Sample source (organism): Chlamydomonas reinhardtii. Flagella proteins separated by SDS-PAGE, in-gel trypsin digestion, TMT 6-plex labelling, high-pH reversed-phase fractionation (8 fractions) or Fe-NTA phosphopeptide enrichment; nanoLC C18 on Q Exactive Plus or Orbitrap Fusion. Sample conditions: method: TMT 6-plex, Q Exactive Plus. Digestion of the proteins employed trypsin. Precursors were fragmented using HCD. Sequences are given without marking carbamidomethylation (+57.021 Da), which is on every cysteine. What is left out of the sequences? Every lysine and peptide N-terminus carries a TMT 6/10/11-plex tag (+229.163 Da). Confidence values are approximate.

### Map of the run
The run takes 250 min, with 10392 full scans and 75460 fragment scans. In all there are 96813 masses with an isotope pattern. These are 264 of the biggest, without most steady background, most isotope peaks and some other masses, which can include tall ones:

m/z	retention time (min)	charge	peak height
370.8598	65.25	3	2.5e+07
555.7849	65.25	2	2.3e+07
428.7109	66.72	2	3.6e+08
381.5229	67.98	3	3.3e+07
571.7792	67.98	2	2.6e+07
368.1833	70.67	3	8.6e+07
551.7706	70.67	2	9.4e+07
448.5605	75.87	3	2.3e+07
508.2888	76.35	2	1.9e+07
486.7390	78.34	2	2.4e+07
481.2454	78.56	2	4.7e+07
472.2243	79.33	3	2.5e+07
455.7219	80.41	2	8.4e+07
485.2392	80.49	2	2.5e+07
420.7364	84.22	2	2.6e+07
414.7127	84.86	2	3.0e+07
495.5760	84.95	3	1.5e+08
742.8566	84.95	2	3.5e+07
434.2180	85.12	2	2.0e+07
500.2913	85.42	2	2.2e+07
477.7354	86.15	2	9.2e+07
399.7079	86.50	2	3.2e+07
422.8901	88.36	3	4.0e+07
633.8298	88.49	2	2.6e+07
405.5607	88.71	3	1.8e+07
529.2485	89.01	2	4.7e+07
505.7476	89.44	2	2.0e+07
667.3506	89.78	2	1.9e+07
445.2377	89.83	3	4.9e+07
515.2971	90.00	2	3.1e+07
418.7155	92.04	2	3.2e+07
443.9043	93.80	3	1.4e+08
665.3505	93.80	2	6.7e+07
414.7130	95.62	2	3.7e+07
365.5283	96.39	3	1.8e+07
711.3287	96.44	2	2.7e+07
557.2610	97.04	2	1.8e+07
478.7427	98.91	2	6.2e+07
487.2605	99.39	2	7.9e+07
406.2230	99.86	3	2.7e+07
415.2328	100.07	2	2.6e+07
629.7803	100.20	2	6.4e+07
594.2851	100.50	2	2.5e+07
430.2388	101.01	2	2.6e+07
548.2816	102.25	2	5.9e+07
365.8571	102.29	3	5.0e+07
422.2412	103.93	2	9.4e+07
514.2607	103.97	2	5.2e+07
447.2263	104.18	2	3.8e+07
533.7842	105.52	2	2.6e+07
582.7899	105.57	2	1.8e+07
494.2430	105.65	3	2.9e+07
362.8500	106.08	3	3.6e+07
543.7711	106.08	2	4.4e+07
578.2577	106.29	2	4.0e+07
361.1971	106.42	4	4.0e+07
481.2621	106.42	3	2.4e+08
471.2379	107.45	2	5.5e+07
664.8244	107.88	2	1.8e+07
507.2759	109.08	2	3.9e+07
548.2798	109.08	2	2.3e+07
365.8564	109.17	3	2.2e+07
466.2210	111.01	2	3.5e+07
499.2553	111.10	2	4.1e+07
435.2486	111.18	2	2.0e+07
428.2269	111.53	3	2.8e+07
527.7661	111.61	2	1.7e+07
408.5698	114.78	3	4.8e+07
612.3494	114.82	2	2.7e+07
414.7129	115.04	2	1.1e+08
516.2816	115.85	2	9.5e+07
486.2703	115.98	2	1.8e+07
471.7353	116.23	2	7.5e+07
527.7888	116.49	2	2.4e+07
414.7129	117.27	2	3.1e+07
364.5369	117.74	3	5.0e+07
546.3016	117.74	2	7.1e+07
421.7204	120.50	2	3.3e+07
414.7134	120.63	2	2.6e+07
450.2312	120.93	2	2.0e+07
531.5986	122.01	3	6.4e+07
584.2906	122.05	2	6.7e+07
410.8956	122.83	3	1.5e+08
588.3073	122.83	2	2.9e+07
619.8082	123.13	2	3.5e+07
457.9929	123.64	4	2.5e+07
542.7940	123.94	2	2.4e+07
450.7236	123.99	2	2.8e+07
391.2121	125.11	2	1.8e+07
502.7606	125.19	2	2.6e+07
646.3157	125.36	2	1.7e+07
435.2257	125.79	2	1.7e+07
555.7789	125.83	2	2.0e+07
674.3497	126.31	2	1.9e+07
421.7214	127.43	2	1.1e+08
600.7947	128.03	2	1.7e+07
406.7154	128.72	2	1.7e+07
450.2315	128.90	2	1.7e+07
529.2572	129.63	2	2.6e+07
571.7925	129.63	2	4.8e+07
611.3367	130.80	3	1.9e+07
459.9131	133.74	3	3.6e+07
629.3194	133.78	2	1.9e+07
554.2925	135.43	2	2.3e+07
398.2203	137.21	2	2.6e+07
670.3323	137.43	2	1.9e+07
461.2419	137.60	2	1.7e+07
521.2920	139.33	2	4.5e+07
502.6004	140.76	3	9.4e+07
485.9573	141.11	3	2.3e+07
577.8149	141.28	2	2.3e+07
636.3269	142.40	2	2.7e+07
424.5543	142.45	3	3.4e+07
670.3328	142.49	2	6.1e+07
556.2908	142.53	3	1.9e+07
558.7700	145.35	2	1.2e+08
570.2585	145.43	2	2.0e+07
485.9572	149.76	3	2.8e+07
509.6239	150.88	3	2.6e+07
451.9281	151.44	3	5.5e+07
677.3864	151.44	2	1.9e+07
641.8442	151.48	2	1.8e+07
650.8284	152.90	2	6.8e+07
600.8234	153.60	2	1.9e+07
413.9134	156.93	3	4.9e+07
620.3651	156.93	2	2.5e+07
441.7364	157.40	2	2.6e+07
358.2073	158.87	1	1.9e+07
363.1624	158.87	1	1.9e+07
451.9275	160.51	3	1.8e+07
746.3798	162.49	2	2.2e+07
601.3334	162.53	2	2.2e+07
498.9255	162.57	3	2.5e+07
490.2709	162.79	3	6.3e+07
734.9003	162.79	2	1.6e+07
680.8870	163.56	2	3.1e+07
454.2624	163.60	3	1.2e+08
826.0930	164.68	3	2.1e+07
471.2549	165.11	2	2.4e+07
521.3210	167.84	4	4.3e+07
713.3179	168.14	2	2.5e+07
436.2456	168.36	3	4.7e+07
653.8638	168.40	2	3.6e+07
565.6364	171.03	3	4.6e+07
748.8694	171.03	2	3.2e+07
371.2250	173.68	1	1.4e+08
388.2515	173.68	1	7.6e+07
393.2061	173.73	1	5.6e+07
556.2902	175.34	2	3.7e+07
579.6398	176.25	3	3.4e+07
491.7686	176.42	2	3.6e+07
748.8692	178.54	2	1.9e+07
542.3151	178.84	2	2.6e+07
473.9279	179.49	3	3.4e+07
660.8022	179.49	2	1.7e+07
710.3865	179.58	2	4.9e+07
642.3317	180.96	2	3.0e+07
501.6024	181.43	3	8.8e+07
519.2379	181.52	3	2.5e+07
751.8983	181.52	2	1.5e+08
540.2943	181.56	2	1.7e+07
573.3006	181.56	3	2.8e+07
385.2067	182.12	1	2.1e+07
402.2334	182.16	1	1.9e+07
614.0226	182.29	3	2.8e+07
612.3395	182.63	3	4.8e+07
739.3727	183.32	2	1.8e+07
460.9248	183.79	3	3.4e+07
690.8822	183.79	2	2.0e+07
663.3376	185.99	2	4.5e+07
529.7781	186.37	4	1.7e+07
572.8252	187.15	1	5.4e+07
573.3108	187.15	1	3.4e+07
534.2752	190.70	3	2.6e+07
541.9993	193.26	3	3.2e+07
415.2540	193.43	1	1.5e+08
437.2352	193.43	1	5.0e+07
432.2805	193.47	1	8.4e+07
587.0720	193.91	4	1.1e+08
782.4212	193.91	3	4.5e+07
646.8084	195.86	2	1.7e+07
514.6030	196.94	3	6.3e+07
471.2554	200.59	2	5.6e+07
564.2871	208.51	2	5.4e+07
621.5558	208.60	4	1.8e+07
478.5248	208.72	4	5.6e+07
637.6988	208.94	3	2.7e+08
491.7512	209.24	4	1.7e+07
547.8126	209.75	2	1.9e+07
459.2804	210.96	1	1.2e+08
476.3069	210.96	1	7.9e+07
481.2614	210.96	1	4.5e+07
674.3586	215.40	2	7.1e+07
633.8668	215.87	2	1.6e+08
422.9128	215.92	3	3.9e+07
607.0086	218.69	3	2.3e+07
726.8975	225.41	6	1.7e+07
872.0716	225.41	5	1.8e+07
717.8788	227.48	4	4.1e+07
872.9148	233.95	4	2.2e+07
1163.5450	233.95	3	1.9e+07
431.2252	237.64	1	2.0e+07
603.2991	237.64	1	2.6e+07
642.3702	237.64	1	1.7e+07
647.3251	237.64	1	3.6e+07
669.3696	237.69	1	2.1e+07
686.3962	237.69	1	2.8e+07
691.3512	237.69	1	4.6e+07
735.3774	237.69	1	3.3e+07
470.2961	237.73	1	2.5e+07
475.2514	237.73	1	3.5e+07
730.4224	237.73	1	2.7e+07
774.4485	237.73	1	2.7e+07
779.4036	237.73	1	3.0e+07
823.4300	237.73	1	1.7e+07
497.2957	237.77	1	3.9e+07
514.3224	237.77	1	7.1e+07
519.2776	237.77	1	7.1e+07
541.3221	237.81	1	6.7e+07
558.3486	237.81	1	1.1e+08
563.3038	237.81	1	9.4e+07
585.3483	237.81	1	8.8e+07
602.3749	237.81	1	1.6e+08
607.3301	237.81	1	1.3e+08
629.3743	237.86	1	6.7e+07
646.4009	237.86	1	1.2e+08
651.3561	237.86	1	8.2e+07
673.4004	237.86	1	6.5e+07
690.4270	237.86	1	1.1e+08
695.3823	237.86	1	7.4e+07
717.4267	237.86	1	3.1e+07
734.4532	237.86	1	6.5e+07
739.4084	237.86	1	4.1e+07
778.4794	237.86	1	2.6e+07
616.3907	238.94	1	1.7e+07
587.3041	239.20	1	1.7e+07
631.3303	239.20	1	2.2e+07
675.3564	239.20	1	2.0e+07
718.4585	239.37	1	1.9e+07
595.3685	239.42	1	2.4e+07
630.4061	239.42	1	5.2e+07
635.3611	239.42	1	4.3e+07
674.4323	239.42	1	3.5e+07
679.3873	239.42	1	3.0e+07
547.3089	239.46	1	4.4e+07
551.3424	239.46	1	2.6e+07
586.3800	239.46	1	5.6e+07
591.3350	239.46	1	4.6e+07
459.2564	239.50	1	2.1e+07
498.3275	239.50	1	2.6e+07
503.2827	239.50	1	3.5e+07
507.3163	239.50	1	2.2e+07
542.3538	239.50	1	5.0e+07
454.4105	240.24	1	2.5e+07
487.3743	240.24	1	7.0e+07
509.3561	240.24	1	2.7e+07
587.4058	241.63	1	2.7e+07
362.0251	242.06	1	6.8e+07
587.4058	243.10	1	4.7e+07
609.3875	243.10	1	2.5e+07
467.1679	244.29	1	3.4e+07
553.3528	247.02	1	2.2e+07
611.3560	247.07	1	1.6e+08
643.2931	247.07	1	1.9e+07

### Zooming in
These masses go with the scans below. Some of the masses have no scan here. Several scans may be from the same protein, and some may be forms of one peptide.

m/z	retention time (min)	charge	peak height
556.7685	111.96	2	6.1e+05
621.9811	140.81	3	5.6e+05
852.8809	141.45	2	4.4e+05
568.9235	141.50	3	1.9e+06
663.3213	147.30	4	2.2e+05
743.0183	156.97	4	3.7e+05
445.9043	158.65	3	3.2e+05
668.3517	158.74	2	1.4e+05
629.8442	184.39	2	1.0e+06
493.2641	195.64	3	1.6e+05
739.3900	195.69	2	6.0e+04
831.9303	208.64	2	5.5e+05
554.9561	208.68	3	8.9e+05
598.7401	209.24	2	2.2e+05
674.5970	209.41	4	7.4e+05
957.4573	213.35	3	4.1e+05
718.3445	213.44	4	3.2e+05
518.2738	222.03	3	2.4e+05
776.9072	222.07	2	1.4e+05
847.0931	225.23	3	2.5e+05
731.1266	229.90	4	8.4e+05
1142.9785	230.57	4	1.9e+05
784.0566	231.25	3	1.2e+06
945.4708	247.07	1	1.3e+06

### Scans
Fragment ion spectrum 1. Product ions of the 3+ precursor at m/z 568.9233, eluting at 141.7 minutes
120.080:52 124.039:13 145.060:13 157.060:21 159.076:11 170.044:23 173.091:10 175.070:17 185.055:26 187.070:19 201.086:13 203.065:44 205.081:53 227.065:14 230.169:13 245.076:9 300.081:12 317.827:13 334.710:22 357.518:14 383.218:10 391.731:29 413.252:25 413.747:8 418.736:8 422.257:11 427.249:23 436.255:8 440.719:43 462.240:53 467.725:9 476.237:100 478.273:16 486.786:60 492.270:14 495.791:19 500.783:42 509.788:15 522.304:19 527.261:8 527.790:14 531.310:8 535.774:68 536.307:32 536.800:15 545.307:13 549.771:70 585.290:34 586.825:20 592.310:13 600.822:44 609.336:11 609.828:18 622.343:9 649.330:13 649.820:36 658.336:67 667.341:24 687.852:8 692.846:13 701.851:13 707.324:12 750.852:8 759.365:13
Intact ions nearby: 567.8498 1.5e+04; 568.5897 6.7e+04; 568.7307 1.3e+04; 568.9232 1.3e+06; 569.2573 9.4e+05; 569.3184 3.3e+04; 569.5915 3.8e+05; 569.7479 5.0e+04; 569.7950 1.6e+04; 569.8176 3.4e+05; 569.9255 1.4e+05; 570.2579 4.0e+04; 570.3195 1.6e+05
Ion assignments: 120.080 (F immonium), 173.091 (AE-CO internal), 175.070 (DS-CO internal), 185.055 (DS-H2O internal), 187.070 (y2-H2O), 201.086 (AE internal), 203.065 (DS internal), 205.081 (y2), 227.065 (ED-H2O internal), 230.169 (tag ion), 245.076 (ED internal), 334.710 (b4-H3PO4++), 391.731 (b5-H3PO4++), 427.249 (b6-H3PO4++), 440.719 (b5++), 467.725 (b6-NH3++), 476.237 (b6++), 500.783 (b7-H3PO4++), 536.307 (b8-H3PO4++), 549.771 (b7++), 585.290 (b8++), 600.822 (b9-H3PO4++), 658.336 (b10-H3PO4++), 701.851 (b11-H3PO4++), 707.324 (b10++), 759.365 (b12-H3PO4++)
Best candidate: RRGS(+79.97)NAFAEDSDA, almost certain
Source protein: Uncharacterized protein (CHLRE_01g009800v5, A8JCZ9)

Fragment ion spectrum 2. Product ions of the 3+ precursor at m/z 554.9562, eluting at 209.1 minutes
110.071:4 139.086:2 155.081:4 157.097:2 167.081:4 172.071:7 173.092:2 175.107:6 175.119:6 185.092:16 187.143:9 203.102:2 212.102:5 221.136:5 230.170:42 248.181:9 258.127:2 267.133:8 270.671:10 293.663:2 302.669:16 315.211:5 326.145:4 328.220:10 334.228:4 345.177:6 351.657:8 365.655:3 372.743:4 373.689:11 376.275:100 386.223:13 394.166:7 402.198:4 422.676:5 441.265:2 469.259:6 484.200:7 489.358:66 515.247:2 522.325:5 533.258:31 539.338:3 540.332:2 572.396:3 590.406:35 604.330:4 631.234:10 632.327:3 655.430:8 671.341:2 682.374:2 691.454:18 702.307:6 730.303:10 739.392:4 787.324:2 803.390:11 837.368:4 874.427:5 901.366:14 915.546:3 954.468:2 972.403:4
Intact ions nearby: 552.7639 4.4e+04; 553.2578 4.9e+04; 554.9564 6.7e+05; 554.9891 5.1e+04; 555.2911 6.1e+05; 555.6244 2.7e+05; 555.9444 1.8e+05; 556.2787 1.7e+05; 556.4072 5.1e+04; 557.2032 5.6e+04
Ion assignments: 155.081 (AT-H2O internal), 157.097 (VG internal), 172.071 (GGG internal), 173.092 (AT internal), 175.107 (TT-CO internal), 185.092 (TT-H2O internal), 203.102 (TT internal), 230.170 (tag ion), 372.743 (y5-H2O++), 376.275 (y1), 386.223 (b2-H3PO4), 484.200 (b2), 489.358 (y2), 533.258 (b3-H3PO4), 572.396 (y3-H2O), 590.406 (y3), 631.234 (b3), 632.327 (b4-H3PO4), 691.454 (y4), 702.307 (a4), 730.303 (b4), 787.324 (b5), 803.390 (b7-H3PO4), 837.368 (b7-CH4SO), 874.427 (b8-H3PO4), 901.366 (b7), 915.546 (y8-H2O), 972.403 (b8)
Best candidate: S(+79.97)SM(+15.99)VGGGATTLK, about even; else SS(+79.97)M(+15.99)VGGGATTLK, about even
Localization is not certain.
Source protein: Uncharacterized protein (CHLRE_09g390949v5, A8J199)

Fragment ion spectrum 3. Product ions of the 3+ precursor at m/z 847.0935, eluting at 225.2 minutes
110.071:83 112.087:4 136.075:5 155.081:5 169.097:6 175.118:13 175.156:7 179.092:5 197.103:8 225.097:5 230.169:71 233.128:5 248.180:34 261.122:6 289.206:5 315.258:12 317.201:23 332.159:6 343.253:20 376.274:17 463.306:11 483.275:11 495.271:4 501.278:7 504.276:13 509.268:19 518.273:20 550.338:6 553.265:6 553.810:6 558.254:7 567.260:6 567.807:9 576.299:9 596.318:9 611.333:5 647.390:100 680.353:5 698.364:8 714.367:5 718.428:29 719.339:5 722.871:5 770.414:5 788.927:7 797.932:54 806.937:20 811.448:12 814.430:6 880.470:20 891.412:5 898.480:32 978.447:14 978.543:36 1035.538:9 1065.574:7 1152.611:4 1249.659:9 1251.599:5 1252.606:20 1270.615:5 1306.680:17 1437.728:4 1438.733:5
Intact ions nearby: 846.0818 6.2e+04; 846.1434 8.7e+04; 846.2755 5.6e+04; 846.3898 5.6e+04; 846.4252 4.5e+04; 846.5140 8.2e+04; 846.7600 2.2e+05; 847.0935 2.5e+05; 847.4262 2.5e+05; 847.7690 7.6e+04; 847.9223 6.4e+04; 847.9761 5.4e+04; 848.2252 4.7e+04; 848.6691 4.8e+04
Ion assignments: 110.071 (H immonium), 136.075 (Y immonium), 155.081 (GP internal), 169.097 (AP internal), 197.103 (SH-CO internal), 225.097 (SH internal), 230.169 (tag ion), 233.128 (PY-CO internal), 261.122 (PY internal), 289.206 (a1), 317.201 (b1), 332.159 (PYA internal), 376.274 (y1), 463.306 (y2), 483.275 (b3-H3PO4), 518.273 (b9-H3PO4++), 550.338 (y3), 558.254 (b9-H2O++), 567.260 (b9++), 567.807 (b10-H3PO4++), 596.318 (b11-H3PO4++), 611.333 (b5-H3PO4), 647.390 (y4), 698.364 (b6-H3PO4), 718.428 (y5), 811.448 (b7-H3PO4), 891.412 (b7-H2O), 898.480 (b8-H3PO4), 978.447 (b8-H2O), 978.543 (y7), 1035.538 (b9-H3PO4), 1065.574 (y8), 1152.611 (y9), 1249.659 (y10), 1306.680 (y11)
Best candidate: SPS(+79.97)GASLSHVGPSSPYAPSSK picked at isotope +1, more likely than not; else SPSGAS(+79.97)LSHVGPSSPYAPSSK picked at isotope +1, less likely; else S(+79.97)PSGASLSHVGPSSPYAPSSK picked at isotope +1, less likely
Localization is not certain.
Source protein: Uncharacterized protein (CHLRE_06g305251v5, A0A2K3DR91)

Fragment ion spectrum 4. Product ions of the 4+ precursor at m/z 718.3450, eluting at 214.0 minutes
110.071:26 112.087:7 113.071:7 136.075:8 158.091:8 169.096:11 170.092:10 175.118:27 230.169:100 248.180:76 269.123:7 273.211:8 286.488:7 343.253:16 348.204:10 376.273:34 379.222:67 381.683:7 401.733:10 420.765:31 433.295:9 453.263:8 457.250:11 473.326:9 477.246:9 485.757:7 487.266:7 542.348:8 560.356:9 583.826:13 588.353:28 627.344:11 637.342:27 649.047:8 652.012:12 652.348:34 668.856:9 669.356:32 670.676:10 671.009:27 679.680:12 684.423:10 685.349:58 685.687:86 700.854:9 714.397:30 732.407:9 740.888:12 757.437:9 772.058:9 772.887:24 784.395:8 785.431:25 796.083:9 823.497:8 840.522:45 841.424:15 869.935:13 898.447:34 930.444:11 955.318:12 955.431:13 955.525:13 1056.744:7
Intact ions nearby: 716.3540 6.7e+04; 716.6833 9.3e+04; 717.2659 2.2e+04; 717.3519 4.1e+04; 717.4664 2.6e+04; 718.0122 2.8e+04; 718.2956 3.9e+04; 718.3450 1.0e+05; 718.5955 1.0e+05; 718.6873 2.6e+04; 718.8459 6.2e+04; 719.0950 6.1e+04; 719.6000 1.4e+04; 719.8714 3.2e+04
Ion assignments: 112.087 (R-NH3 immonium), 136.075 (Y immonium), 158.091 (y1-NH3), 175.118 (y1), 230.169 (tag ion), 343.253 (b1), 420.765 (y6++), 560.356 (a4), 583.826 (y8++), 588.353 (b4), 627.344 (y9++), 700.854 (y10++), 714.397 (b6-H3PO4), 740.888 (y12-CH4SO++), 772.887 (y12++), 785.431 (b7-H3PO4), 823.497 (y6-NH3), 840.522 (y6), 898.447 (y17-CH4SO++), 930.444 (y17++)
Best candidate: ISGTGS(+79.97)AQGGGGSGSM(+15.99)SYYPGGKPR, more likely than not; else ISGTGSAQGGGGS(+79.97)GSM(+15.99)SYYPGGKPR, less likely
Localization is not certain.
Source protein: Uncharacterized protein (CHLRE_01g009800v5, A8JCZ9)

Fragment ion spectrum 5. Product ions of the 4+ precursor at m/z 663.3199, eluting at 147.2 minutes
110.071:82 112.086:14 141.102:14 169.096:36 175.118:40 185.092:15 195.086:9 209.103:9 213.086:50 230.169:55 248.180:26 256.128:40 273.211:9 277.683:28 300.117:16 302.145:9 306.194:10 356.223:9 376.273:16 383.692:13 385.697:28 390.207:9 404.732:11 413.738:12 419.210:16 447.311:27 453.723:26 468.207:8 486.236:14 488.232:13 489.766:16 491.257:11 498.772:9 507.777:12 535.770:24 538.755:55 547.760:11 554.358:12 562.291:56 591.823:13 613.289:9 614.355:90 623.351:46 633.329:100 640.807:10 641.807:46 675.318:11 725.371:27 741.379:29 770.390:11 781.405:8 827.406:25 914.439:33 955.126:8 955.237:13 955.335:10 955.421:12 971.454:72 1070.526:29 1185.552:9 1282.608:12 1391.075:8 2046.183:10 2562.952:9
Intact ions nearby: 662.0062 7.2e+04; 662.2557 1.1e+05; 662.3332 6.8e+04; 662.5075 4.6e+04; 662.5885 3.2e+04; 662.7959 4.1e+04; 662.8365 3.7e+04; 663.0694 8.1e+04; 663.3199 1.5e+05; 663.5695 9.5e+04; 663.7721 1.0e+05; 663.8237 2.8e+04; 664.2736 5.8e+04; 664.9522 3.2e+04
Ion assignments: 110.071 (H immonium), 112.086 (R-NH3 immonium), 141.102 (PA-CO internal), 169.096 (PA internal), 175.118 (y1), 185.092 (SP internal), 195.086 (GH internal), 209.103 (HA internal), 213.086 (PD internal), 230.169 (tag ion), 256.128 (PAS internal), 277.683 (b3-H3PO4++), 300.117 (SPD internal), 302.145 (y3-NH3), 306.194 (b4-H3PO4++), 383.692 (b5++), 385.697 (y8++), 390.207 (y4), 413.738 (b7-H3PO4++), 419.210 (b6++), 453.723 (b7-H2O++), 468.207 (PASPD internal), 486.236 (y11++), 491.257 (y5), 507.777 (b9-H3PO4++), 535.770 (y12++), 547.760 (b9-H2O++), 554.358 (b3-H3PO4), 562.291 (y6), 591.823 (b11-H3PO4++), 633.329 (y7), 640.807 (b11++), 641.807 (y14++), 675.318 (b12-H2O++), 741.379 (b14-H3PO4++), 770.390 (y8), 827.406 (y9), 914.439 (y10), 971.454 (y11), 1070.526 (y12), 1185.552 (y13), 1282.608 (y14)
Best candidate: RVS(+79.97)GGASSTPASPDVGSGHAATAGSR picked at isotope +1, almost certain
Source protein: Uncharacterized protein (CHLRE_06g305251v5, A0A2K3DR91)

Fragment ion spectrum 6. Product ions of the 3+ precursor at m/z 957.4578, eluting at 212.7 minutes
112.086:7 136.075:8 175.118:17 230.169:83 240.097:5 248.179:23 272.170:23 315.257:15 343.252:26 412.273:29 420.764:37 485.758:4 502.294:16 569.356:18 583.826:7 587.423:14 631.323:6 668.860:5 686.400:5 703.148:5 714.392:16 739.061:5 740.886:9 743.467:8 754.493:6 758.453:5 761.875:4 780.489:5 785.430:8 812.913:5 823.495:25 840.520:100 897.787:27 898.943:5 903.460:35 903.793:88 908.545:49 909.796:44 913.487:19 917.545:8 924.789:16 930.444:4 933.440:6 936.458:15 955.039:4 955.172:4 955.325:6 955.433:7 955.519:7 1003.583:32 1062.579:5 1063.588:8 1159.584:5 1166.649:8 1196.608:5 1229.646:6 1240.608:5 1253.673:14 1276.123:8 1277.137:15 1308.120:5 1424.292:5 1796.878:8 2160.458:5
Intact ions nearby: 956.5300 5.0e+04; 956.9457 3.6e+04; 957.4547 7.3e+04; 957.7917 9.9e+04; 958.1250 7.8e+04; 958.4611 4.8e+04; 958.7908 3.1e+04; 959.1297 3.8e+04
Ion assignments: 112.086 (R-NH3 immonium), 136.075 (Y immonium), 175.118 (y1), 230.169 (tag ion), 272.170 (y2), 315.257 (a1), 343.252 (b1), 412.273 (b2-H3PO4), 420.764 (y6++), 502.294 (y7++), 569.356 (PGGK internal), 583.826 (y8++), 714.392 (b6-H3PO4), 743.467 (y5), 785.430 (b7-H3PO4), 823.495 (y6-NH3), 840.520 (y6), 913.487 (b8-H3PO4), 924.789 (parent-H3PO4+++), 930.444 (y17++), 1003.583 (y7), 1166.649 (y8), 1253.673 (y9)
Best candidate: IS(+79.97)GTGSAQGGGGSGSM(+15.99)SYYPGGKPR, about even; else ISGTGS(+79.97)AQGGGGSGSM(+15.99)SYYPGGKPR, less likely; else ISGT(+79.97)GSAQGGGGSGSM(+15.99)SYYPGGKPR, less likely
Localization is not certain.
Source protein: Uncharacterized protein (CHLRE_01g009800v5, A8JCZ9)

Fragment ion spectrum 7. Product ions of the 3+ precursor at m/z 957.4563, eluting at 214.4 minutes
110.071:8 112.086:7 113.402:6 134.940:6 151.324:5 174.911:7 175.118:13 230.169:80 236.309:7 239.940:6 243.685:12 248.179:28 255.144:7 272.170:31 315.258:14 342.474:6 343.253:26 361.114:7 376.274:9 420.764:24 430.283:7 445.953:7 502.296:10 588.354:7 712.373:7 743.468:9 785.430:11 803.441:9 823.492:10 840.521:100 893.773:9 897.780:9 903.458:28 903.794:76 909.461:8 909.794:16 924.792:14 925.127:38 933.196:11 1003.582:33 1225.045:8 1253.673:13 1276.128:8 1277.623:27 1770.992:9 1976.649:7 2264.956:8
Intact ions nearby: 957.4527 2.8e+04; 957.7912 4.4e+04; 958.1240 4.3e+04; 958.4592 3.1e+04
Ion assignments: 112.086 (R-NH3 immonium), 175.118 (y1), 230.169 (tag ion), 255.144 (y2-NH3), 272.170 (y2), 315.258 (a1), 343.253 (b1), 420.764 (y6++), 430.283 (b2), 502.296 (y7++), 588.354 (b4), 743.468 (y5), 785.430 (b7-H2O), 803.441 (b7), 823.492 (y6-NH3), 840.521 (y6), 924.792 (parent-H3PO4+++), 925.127 (parent-H3PO4+++ isotope), 1003.582 (y7), 1253.673 (y9)
Best candidate: ISGTGSAQGGGGS(+79.97)GSM(+15.99)SYYPGGKPR, about even; else ISGTGSAQGGGGSGS(+79.97)M(+15.99)SYYPGGKPR, less likely; else ISGTGS(+79.97)AQGGGGSGSM(+15.99)SYYPGGKPR, less likely
Localization is not certain.
Source protein: Uncharacterized protein (CHLRE_01g009800v5, A8JCZ9)

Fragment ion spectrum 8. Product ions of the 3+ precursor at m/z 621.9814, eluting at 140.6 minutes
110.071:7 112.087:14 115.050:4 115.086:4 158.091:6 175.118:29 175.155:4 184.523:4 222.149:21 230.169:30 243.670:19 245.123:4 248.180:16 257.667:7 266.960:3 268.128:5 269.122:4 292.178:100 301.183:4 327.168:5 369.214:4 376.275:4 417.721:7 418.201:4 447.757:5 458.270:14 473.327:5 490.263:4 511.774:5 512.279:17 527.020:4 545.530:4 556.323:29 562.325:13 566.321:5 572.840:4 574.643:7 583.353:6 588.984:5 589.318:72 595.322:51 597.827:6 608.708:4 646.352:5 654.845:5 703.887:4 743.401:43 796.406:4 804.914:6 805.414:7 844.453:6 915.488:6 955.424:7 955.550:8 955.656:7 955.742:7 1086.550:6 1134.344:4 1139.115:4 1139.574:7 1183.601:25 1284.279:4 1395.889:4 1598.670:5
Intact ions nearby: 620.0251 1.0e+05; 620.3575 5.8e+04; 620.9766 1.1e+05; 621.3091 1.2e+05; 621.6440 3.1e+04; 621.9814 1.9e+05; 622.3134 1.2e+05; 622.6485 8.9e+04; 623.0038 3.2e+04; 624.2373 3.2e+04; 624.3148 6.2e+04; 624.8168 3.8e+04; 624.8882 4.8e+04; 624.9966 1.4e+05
Ion assignments: 112.087 (R-NH3 immonium), 115.050 (GG internal), 158.091 (y1-NH3), 175.118 (y1), 222.149 (b2++), 230.169 (tag ion), 245.123 (y2-NH3), 257.667 (b3++), 269.122 (PGGG internal), 292.178 (b4-H3PO4++), 369.214 (b6-H3PO4++), 418.201 (b6++), 458.270 (y4), 512.279 (b10-H3PO4++), 583.353 (b4-H3PO4), 589.318 (parent-H3PO4+++), 646.352 (y6), 654.845 (b13-H3PO4++), 743.401 (y7), 844.453 (y8), 915.488 (y9), 1086.550 (y12), 1183.601 (y13)
Best candidate: GRAS(+79.97)PGGGATPSTPVSR, almost certain
Source protein: Uncharacterized protein (CHLRE_06g305251v5, A0A2K3DR91)

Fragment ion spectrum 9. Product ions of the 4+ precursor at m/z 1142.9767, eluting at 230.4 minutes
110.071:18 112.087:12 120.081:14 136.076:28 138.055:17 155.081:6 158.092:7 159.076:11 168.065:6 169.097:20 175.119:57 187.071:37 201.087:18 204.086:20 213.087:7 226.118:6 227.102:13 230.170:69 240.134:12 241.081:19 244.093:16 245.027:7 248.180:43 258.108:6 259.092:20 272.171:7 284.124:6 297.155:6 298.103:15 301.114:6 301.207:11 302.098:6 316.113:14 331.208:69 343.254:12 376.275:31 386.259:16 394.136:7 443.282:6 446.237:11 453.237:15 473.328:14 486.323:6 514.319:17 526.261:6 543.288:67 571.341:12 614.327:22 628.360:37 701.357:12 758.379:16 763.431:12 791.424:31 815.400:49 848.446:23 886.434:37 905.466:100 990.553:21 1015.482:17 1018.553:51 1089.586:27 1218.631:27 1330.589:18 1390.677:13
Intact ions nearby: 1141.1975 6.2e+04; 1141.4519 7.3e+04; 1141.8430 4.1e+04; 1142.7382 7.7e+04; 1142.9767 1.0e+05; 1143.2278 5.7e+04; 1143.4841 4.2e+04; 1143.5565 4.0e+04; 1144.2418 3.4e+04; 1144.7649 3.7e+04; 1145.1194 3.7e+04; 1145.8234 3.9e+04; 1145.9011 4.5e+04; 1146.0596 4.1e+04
Ion assignments: nothing assigned
Best candidate: unknown

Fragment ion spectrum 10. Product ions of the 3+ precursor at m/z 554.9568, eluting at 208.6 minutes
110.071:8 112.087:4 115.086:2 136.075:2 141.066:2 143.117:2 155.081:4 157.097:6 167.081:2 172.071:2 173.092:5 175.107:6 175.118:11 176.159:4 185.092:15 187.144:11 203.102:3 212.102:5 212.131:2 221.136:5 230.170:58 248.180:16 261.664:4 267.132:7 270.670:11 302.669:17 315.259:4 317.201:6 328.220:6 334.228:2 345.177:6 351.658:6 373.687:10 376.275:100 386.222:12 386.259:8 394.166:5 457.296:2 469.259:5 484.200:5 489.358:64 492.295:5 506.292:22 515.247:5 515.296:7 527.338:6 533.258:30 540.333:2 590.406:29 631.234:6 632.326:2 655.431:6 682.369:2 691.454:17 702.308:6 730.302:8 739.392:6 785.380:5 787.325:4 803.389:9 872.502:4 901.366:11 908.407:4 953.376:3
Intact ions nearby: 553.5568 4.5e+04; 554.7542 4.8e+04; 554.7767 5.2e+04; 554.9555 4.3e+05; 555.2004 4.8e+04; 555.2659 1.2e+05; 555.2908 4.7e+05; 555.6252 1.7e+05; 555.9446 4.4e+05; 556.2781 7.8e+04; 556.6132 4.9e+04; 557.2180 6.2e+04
Ion assignments: 155.081 (AT-H2O internal), 157.097 (VG internal), 172.071 (GGG internal), 173.092 (AT internal), 175.107 (TT-CO internal), 185.092 (TT-H2O internal), 203.102 (TT internal), 230.170 (tag ion), 317.201 (b1), 376.275 (y1), 386.222 (b2-H3PO4), 484.200 (b2), 489.358 (y2), 533.258 (b3-H3PO4), 590.406 (y3), 631.234 (b3), 632.326 (b4-H3PO4), 691.454 (y4), 702.308 (a4), 730.302 (b4), 787.325 (b5), 803.389 (b7-H3PO4), 901.366 (b7), 908.407 (b8-CH4SO)
Best candidate: SS(+79.97)M(+15.99)VGGGATTLK, highly likely
Source protein: Uncharacterized protein (CHLRE_09g390949v5, A8J199)

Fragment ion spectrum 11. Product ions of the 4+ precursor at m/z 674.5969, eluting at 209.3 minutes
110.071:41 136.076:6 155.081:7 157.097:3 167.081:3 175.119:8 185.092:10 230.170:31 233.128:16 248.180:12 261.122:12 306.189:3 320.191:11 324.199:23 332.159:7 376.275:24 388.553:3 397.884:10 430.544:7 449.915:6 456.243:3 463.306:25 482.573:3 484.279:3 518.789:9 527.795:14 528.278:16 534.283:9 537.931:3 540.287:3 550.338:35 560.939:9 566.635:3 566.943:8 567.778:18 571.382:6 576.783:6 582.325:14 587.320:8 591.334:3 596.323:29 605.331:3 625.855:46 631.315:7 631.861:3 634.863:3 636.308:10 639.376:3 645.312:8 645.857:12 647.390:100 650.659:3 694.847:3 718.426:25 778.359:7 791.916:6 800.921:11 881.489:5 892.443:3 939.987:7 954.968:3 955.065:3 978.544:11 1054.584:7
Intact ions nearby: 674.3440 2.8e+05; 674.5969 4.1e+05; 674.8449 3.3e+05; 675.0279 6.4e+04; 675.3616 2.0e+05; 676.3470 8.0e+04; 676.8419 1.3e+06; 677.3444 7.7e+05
Ion assignments: 110.071 (H immonium), 136.076 (Y immonium), 155.081 (GP internal), 157.097 (VG internal), 167.081 (PS-H2O internal), 185.092 (PS internal), 230.170 (tag ion), 233.128 (PY-CO internal), 261.122 (PY internal), 320.191 (b4-H3PO4++), 324.199 (y4++), 332.159 (PYA internal), 376.275 (y1), 430.544 (b10+++), 463.306 (y2), 482.573 (b12+++), 484.279 (b8-H3PO4++), 527.795 (b9-H3PO4++), 550.338 (y3), 567.778 (b9-H2O++), 576.783 (b9++), 596.323 (b10-H3PO4++), 636.308 (b10-H2O++), 639.376 (b4-H3PO4), 645.312 (b10++), 645.857 (b11-H3PO4++), 647.390 (y4), 694.847 (b11++), 718.426 (y5), 881.489 (y6), 939.987 (b17-H3PO4++), 978.544 (y7), 1054.584 (b9-H3PO4)
Best candidate: RS(+79.97)PSGASLSHVGPSSPYAPSSK picked at isotope +1, about even; else RSPS(+79.97)GASLSHVGPSSPYAPSSK picked at isotope +1, less likely; else RSPSGAS(+79.97)LSHVGPSSPYAPSSK picked at isotope +1, less likely
Localization is not certain.
Source protein: Uncharacterized protein (CHLRE_06g305251v5, A0A2K3DR91)

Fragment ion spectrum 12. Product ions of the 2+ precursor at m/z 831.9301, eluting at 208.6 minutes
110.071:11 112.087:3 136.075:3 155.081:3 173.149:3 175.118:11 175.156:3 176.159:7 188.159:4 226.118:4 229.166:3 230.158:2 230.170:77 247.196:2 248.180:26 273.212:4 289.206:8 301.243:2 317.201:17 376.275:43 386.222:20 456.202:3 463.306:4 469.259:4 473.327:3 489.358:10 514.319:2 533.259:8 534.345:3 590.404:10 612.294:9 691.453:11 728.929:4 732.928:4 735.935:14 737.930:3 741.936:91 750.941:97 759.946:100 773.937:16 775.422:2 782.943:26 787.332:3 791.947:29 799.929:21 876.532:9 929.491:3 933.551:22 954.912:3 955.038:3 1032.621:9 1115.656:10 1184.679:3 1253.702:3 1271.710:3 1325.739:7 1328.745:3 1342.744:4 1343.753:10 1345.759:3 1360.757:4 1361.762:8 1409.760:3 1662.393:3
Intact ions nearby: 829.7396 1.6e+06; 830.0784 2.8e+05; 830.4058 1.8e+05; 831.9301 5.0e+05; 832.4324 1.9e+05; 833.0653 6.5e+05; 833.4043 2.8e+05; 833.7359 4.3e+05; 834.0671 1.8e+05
The same neutral mass as scan 10, at another charge and at about the same time. Recurring here: scan 10's b1, y1, y2, y3 and y4.
Ion assignments: 230.170 (tag ion), 289.206 (a1), 317.201 (b1), 376.275 (y1), 386.222 (b2-H3PO4), 456.202 (a2), 489.358 (y2), 533.259 (b3-H3PO4), 590.404 (y3), 691.453 (y4), 782.943 (parent-H3PO4++), 799.929 (parent-CH4SO++), 876.532 (y7), 933.551 (y8), 1032.621 (y9), 1115.656 (y10-CH4SO)
Best candidate: SS(+79.97)M(+15.99)VGGGATTLK, highly likely
Source protein: Uncharacterized protein (CHLRE_09g390949v5, A8J199)

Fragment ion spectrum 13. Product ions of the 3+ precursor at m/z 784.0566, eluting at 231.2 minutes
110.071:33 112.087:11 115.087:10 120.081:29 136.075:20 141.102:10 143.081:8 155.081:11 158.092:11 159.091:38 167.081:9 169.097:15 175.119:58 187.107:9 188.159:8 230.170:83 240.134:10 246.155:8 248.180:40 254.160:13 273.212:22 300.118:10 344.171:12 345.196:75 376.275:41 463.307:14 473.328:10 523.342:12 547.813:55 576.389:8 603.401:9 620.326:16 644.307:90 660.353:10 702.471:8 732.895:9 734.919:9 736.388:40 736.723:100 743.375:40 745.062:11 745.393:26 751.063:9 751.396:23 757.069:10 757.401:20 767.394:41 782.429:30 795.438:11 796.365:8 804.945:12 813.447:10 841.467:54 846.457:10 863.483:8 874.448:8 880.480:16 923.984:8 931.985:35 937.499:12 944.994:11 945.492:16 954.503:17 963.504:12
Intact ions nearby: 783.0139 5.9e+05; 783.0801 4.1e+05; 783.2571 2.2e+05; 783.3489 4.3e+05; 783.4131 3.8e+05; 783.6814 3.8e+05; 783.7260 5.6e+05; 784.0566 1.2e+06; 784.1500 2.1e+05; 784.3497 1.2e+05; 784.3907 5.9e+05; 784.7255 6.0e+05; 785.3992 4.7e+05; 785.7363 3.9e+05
Ion assignments: 112.087 (R-NH3 immonium), 120.081 (F immonium), 158.092 (y1-NH3), 159.091 (W immonium), 175.119 (y1), 230.170 (tag ion), 240.134 (PAA internal), 300.118 (PSD internal), 344.171 (y2-NH3), 345.196 (b1), 547.813 (y10++), 644.307 (b4), 743.375 (b5), 751.063 (parent-H3PO4+++), 751.396 (parent-H3PO4+++ isotope), 841.467 (y8)
Best candidate: DPSDVPFTS(+79.97)PRPAAAAVWR picked at isotope +1, more likely than not; else DPSDVPFT(+79.97)SPRPAAAAVWR picked at isotope +1, less likely
Localization is not certain.
Source protein: Uncharacterized protein (CHLRE_06g305251v5, A0A2K3DR91), if the peptide is right

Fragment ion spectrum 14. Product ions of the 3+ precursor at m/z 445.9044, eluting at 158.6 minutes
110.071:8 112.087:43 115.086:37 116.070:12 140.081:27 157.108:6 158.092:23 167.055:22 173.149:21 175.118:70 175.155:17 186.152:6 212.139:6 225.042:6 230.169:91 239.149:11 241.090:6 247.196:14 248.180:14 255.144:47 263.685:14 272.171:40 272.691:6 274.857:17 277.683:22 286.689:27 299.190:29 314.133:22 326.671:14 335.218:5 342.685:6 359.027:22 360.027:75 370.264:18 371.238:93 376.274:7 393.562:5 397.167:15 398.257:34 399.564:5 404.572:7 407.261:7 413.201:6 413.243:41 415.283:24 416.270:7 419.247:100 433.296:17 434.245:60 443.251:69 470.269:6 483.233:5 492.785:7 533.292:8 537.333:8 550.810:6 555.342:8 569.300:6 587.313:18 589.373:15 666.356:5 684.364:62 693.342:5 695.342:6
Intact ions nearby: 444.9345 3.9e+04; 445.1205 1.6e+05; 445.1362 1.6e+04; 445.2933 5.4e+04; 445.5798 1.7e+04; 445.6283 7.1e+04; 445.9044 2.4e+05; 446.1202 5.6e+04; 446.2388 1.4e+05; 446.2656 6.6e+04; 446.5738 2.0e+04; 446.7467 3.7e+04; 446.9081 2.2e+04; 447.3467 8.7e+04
Ion assignments: 112.087 (R-NH3 immonium), 157.108 (y1-H2O), 158.092 (y1-NH3), 175.118 (y1), 230.169 (tag ion), 255.144 (y2-NH3), 272.171 (y2), 277.683 (b3-H3PO4++), 314.133 (PTD internal), 326.671 (b3++), 342.685 (y6++), 371.238 (y3), 397.167 (b1), 398.257 (b2-H3PO4), 413.201 (PTDV internal), 413.243 (parent-H3PO4+++), 434.245 (b6-H3PO4++), 470.269 (y8++), 483.233 (b6++), 569.300 (y5-H2O), 587.313 (y5), 666.356 (y6-H2O), 684.364 (y6)
Best candidate: S(+79.97)VRPTDVPR, almost certain
Source protein: Uncharacterized protein (CHLRE_01g009800v5, A8JCZ9)

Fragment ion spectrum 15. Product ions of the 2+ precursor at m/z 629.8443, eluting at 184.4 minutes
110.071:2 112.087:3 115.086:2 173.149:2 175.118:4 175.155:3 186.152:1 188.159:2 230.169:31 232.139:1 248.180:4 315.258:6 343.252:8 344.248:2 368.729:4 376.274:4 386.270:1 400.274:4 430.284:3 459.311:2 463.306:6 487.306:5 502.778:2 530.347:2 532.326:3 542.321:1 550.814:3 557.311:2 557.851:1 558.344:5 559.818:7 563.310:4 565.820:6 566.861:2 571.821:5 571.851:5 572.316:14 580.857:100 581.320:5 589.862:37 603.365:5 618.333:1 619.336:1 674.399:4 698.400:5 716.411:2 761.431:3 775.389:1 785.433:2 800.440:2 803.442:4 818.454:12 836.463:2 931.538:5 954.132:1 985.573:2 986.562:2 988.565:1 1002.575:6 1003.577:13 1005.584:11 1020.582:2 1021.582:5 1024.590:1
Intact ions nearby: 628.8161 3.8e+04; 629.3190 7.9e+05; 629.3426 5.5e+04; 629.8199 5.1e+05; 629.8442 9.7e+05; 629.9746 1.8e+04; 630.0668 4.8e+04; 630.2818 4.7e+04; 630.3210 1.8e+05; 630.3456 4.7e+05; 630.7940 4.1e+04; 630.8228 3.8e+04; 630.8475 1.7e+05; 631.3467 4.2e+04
Ion assignments: 230.169 (tag ion), 315.258 (a1), 343.252 (b1), 376.274 (y1), 400.274 (b2), 459.311 (a3), 463.306 (y2), 487.306 (b3), 530.347 (a4), 532.326 (y3-H3PO4), 558.344 (b4), 580.857 (parent-H3PO4++), 603.365 (y4-H3PO4), 674.399 (y5-H3PO4), 698.400 (b6-H3PO4), 761.431 (y6-H3PO4), 785.433 (b7-H3PO4), 818.454 (y7-H3PO4)
Best candidate: LGSAAS(+79.97)SK, highly likely
Source protein: Uncharacterized protein (CHLRE_06g305251v5, A0A2K3DR91)

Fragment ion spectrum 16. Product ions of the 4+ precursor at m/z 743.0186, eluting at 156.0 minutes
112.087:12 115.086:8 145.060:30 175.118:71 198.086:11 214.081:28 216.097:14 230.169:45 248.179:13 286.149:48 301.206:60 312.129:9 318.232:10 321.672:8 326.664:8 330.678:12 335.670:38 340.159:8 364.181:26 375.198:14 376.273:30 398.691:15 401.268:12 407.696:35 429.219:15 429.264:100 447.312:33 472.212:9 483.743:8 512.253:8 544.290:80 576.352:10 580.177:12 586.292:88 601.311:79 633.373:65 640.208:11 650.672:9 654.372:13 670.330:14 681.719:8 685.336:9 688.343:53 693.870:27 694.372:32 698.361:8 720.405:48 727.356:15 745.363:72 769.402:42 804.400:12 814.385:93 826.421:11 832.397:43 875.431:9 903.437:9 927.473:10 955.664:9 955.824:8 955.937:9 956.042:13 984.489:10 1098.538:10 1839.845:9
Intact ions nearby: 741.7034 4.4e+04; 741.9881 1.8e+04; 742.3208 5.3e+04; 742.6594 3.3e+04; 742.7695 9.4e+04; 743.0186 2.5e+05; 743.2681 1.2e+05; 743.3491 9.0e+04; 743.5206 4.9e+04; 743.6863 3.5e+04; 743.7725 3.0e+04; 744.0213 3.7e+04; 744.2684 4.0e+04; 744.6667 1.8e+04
Ion assignments: nothing assigned
Best candidate: unknown

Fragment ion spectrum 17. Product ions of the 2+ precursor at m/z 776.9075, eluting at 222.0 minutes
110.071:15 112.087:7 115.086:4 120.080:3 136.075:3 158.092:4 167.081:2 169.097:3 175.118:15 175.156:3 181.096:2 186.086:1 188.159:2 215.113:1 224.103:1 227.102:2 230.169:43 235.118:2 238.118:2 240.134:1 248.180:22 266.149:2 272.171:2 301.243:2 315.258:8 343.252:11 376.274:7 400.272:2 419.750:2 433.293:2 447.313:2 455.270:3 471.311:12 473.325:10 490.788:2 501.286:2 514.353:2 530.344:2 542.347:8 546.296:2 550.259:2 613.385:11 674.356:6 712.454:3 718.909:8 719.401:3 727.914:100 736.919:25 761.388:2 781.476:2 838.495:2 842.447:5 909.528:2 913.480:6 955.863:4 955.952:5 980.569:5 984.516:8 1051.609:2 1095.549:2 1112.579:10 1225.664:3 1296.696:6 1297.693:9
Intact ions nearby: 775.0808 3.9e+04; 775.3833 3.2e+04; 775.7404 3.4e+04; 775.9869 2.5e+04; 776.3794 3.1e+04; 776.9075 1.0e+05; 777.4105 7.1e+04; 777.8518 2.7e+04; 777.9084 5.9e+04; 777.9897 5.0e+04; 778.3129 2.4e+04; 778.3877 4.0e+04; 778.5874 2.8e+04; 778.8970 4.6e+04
Ion assignments: 112.087 (R-NH3 immonium), 158.092 (y1-NH3), 175.118 (y1), 230.169 (tag ion), 315.258 (a1), 343.252 (b1), 471.311 (b2), 514.353 (a3), 542.347 (b3), 546.296 (y5), 613.385 (b4), 674.356 (y7), 712.454 (b5), 727.914 (parent-H3PO4++), 781.476 (b6-H3PO4), 838.495 (b7-H3PO4), 842.447 (y9-H3PO4), 909.528 (b8-H3PO4), 913.480 (y10-H3PO4), 980.569 (b9-H3PO4), 984.516 (y11-H3PO4), 1051.609 (b10-H3PO4), 1112.579 (y12-H3PO4)
Best candidate: LQAAVS(+79.97)GAAAQTR, almost certain
Source protein: Uncharacterized protein (CHLRE_10g460100v5, A0A2K3DBU0)

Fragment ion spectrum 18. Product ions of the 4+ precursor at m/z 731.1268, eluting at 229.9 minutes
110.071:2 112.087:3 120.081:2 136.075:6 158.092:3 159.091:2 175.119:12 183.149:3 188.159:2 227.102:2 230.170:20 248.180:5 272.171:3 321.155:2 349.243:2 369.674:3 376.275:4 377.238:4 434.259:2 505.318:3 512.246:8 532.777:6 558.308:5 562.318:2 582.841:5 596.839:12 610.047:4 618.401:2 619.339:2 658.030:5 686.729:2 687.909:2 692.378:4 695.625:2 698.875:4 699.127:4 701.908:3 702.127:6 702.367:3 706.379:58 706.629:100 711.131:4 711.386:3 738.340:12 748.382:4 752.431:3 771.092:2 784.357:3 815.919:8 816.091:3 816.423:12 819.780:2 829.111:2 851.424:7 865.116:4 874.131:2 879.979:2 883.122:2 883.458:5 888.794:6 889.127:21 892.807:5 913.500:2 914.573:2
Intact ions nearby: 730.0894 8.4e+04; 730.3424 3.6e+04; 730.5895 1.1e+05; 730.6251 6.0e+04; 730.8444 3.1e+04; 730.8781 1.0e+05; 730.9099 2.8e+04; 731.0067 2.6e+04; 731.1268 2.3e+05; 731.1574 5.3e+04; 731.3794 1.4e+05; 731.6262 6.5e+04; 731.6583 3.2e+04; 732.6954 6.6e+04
Ion assignments: 112.087 (R-NH3 immonium), 120.081 (F immonium), 136.075 (Y immonium), 158.092 (y1-NH3), 159.091 (W immonium), 175.119 (y1), 230.170 (tag ion), 321.155 (y2-NH3), 349.243 (a1), 369.674 (y6++), 377.238 (b1), 434.259 (b2), 512.246 (y4), 532.777 (y9++), 562.318 (b3), 596.839 (b7++), 619.339 (b4), 701.908 (b9++), 706.379 (parent-H3PO4++++), 706.629 (parent-H3PO4++++ isotope), 738.340 (y6), 748.382 (b5), 752.431 (b10++), 815.919 (y14-H3PO4++), 816.423 (y14-H3PO4++ isotope), 851.424 (y7), 879.979 (b12-H3PO4++)
Best candidate: FGQGESKPITWS(+79.97)GRLPESSYR picked at isotope +1, highly likely; else FGQGESKPIT(+79.97)WSGRLPESSYR picked at isotope +1, less likely
Localization is not certain.
Source protein: Uncharacterized protein (CHLRE_09g390949v5, A8J199)

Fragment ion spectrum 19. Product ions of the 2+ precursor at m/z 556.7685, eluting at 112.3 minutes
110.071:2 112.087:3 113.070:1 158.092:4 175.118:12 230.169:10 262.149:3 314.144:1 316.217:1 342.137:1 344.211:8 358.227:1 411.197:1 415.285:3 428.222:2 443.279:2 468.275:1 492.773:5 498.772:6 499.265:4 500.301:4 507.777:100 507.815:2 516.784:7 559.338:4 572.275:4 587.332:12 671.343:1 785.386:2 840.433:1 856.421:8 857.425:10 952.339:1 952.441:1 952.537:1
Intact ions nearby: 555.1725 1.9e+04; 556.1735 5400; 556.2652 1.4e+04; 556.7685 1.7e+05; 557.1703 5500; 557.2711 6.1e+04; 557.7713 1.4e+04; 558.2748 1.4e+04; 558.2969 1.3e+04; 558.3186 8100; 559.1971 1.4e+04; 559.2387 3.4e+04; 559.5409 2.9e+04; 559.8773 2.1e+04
Ion assignments: 112.087 (R-NH3 immonium), 158.092 (y1-NH3), 175.118 (y1), 230.169 (tag ion), 262.149 (y2), 316.217 (a1), 344.211 (b1), 415.285 (a2), 428.222 (y4-H3PO4), 443.279 (b2), 500.301 (b3), 507.777 (parent-H3PO4++), 559.338 (a4), 572.275 (y6-H3PO4), 587.332 (b4), 671.343 (y7-H3PO4), 840.433 (b7-H3PO4)
Best candidate: NVGSPS(+79.97)SR, highly likely; else NVGSPSS(+79.97)R, less likely
Localization is not certain.
Source protein: Translin-associated factor X-interacting protein 1 N-terminal domain-containing protein (CHLRE_10g441900v5, A0A2K3DAK4)

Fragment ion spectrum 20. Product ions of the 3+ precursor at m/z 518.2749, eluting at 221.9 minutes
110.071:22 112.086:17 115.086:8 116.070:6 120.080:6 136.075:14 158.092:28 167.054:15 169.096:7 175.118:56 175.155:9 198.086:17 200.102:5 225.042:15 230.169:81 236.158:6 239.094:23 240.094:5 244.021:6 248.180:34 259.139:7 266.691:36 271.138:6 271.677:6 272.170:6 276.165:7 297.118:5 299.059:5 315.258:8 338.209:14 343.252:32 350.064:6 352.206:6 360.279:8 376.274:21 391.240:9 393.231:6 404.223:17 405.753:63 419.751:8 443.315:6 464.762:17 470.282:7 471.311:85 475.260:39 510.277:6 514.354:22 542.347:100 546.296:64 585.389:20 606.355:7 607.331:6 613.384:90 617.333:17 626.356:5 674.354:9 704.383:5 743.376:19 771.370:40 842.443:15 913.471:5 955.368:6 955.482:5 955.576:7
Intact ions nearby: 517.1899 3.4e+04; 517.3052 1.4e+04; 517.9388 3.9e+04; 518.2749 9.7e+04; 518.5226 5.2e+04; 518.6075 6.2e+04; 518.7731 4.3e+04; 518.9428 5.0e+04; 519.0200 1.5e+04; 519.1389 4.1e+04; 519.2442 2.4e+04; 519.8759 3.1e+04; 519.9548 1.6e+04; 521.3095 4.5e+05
Same neutral mass as scan 17, in a different charge state and at about the same time. Recurring here: scan 17's b1, b2, b3, b4, y1, y5 and y7.
Ion assignments: 112.086 (R-NH3 immonium), 158.092 (y1-NH3), 175.118 (y1), 200.102 (QA internal), 230.169 (tag ion), 259.139 (y2-NH3), 271.138 (QAA internal), 276.165 (y2), 315.258 (a1), 343.252 (b1), 404.223 (y3), 443.315 (a2), 471.311 (b2), 475.260 (y4), 514.354 (a3), 542.347 (b3), 546.296 (y5), 585.389 (a4), 613.384 (b4), 617.333 (y6), 674.354 (y7), 743.376 (y8-H3PO4), 842.443 (y9-H3PO4)
Best candidate: LQAAVS(+79.97)GAAAQTR, almost certain
Source protein: Uncharacterized protein (CHLRE_10g460100v5, A0A2K3DBU0)

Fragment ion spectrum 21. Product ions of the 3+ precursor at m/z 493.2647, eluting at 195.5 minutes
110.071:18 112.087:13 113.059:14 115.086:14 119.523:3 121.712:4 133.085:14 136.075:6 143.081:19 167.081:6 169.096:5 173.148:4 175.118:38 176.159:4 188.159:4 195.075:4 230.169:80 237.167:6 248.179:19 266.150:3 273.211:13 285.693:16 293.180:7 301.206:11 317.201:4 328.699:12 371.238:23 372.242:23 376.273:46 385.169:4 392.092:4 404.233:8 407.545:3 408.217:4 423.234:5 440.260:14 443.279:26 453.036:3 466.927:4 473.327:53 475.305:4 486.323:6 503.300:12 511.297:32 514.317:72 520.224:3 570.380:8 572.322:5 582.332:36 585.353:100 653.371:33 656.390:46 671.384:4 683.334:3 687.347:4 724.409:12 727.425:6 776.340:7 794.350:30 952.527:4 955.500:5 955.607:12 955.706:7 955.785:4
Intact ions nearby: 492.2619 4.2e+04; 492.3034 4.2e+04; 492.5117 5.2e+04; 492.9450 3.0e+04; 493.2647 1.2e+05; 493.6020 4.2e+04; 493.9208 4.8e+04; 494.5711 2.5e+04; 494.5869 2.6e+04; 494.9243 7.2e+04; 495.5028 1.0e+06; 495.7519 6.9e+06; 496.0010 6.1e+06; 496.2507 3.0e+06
Ion assignments: 112.087 (R-NH3 immonium), 115.086 (AA-CO internal), 143.081 (AA internal), 175.118 (y1), 230.169 (tag ion), 273.211 (a1), 301.206 (b1), 371.238 (y3), 372.242 (b2), 440.260 (y4-H3PO4), 443.279 (b3), 486.323 (a4), 511.297 (y5-H3PO4), 514.317 (b4), 520.224 (y4-H2O), 582.332 (y6-H3PO4), 585.353 (b5), 653.371 (y7-H3PO4), 656.390 (b6), 724.409 (y8-H3PO4), 727.425 (b7)
Best candidate: AAAAAAAAAAS(+79.97)PVR, almost certain
Source protein: histone deacetylase (CHLRE_11g467785v5, A0A2K3D807)

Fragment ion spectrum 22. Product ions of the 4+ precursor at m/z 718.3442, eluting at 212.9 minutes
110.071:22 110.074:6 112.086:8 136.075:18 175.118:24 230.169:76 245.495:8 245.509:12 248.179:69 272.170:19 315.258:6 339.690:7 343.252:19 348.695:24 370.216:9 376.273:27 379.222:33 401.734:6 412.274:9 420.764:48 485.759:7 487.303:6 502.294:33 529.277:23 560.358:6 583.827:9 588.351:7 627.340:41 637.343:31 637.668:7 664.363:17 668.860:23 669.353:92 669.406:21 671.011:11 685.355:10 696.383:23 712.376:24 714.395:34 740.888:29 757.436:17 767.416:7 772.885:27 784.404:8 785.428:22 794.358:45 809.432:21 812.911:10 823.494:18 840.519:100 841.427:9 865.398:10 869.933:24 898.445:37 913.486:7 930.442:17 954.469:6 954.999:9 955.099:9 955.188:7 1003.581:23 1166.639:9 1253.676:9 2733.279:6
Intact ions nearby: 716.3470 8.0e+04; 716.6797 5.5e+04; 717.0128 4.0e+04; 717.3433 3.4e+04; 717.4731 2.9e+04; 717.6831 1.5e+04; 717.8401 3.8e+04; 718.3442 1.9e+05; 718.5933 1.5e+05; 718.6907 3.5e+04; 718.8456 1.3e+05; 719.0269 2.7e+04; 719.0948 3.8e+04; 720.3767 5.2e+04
Ion assignments: 112.086 (R-NH3 immonium), 136.075 (Y immonium), 175.118 (y1), 230.169 (tag ion), 272.170 (y2), 315.258 (a1), 343.252 (b1), 412.274 (b2-H2O), 420.764 (y6++), 487.303 (b3), 502.294 (y7++), 583.827 (y8++), 627.340 (y9++), 714.395 (b6-H3PO4), 740.888 (y12-CH4SO++), 772.885 (y12++), 785.428 (b7-H3PO4), 794.358 (b6-H2O), 823.494 (y6-NH3), 840.519 (y6), 865.398 (b7-H2O), 898.445 (y17-CH4SO++), 913.486 (b8-H3PO4), 930.442 (y17++), 1003.581 (y7), 1166.639 (y8), 1253.676 (y9)
Best candidate: ISGT(+79.97)GSAQGGGGSGSM(+15.99)SYYPGGKPR, about even; else ISGTGS(+79.97)AQGGGGSGSM(+15.99)SYYPGGKPR, less likely; else IS(+79.97)GTGSAQGGGGSGSM(+15.99)SYYPGGKPR, less likely
Localization is not certain.
Source protein: Uncharacterized protein (CHLRE_01g009800v5, A8JCZ9)

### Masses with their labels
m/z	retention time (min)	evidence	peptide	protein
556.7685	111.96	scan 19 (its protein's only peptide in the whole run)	NVGSPS(+79.97)SR (site uncertain)	Translin-associated factor X-interacting protein 1 N-terminal domain-containing protein (A0A2K3DAK4) (rests on one peptide)
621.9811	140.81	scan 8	GRAS(+79.97)PGGGATPSTPVSR	Uncharacterized protein (A0A2K3DR91)
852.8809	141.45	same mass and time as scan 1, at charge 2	RRGS(+79.97)NAFAEDSDA	Uncharacterized protein (A8JCZ9)
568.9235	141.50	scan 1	RRGS(+79.97)NAFAEDSDA	Uncharacterized protein (A8JCZ9)
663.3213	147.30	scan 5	RVS(+79.97)GGASSTPASPDVGSGHAATAGSR picked at isotope +1	Uncharacterized protein (A0A2K3DR91)
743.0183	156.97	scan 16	unlabelled	-
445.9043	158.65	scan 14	S(+79.97)VRPTDVPR	Uncharacterized protein (A8JCZ9)
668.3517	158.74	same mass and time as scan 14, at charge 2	S(+79.97)VRPTDVPR	Uncharacterized protein (A8JCZ9)
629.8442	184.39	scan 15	LGSAAS(+79.97)SK	Uncharacterized protein (A0A2K3DR91)
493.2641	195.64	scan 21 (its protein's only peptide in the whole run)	AAAAAAAAAAS(+79.97)PVR	histone deacetylase (A0A2K3D807) (rests on one peptide)
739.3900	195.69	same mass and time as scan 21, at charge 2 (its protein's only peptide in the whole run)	AAAAAAAAAAS(+79.97)PVR	histone deacetylase (A0A2K3D807) (rests on one peptide)
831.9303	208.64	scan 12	SS(+79.97)M(+15.99)VGGGATTLK	Uncharacterized protein (A8J199)
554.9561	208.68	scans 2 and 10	SS(+79.97)M(+15.99)VGGGATTLK	Uncharacterized protein (A8J199)
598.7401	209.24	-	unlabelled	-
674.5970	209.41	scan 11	RS(+79.97)PSGASLSHVGPSSPYAPSSK picked at isotope +1 (site uncertain)	Uncharacterized protein (A0A2K3DR91)
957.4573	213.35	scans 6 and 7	IS(+79.97)GTGSAQGGGGSGSM(+15.99)SYYPGGKPR (site uncertain)	Uncharacterized protein (A8JCZ9)
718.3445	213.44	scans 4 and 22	ISGTGS(+79.97)AQGGGGSGSM(+15.99)SYYPGGKPR (site uncertain)	Uncharacterized protein (A8JCZ9)
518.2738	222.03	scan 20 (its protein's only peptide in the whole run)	LQAAVS(+79.97)GAAAQTR	Uncharacterized protein (A0A2K3DBU0) (rests on one peptide)
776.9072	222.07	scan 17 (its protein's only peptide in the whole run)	LQAAVS(+79.97)GAAAQTR	Uncharacterized protein (A0A2K3DBU0) (rests on one peptide)
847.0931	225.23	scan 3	SPS(+79.97)GASLSHVGPSSPYAPSSK picked at isotope +1 (site uncertain)	Uncharacterized protein (A0A2K3DR91)
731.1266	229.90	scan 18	FGQGESKPITWS(+79.97)GRLPESSYR picked at isotope +1 (site uncertain)	Uncharacterized protein (A8J199)
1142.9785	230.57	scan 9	unlabelled	-
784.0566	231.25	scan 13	DPSDVPFTS(+79.97)PRPAAAAVWR picked at isotope +1 (uncertain)	Uncharacterized protein (A0A2K3DR91), if the peptide is right
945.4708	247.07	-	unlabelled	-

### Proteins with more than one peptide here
- Scans 1, 4, 6, 7, 14 and 22: 3 peptides of Uncharacterized protein (CHLRE_01g009800v5, A8JCZ9). These scans cover residues 133-141, 288-312 and 435-447 of its 447 residues.
- Scans 2, 10, 12 and 18: 2 peptides of Uncharacterized protein (CHLRE_09g390949v5, A8J199). These scans cover residues 66-98 of its 171 residues.
- Scans 3, 5, 8, 11 and 15: 5 peptides of Uncharacterized protein (CHLRE_06g305251v5, A0A2K3DR91). These scans cover residues 50-97, 172-188 and 1348-1355 of its 1808 residues. Scan 13 may belong here too.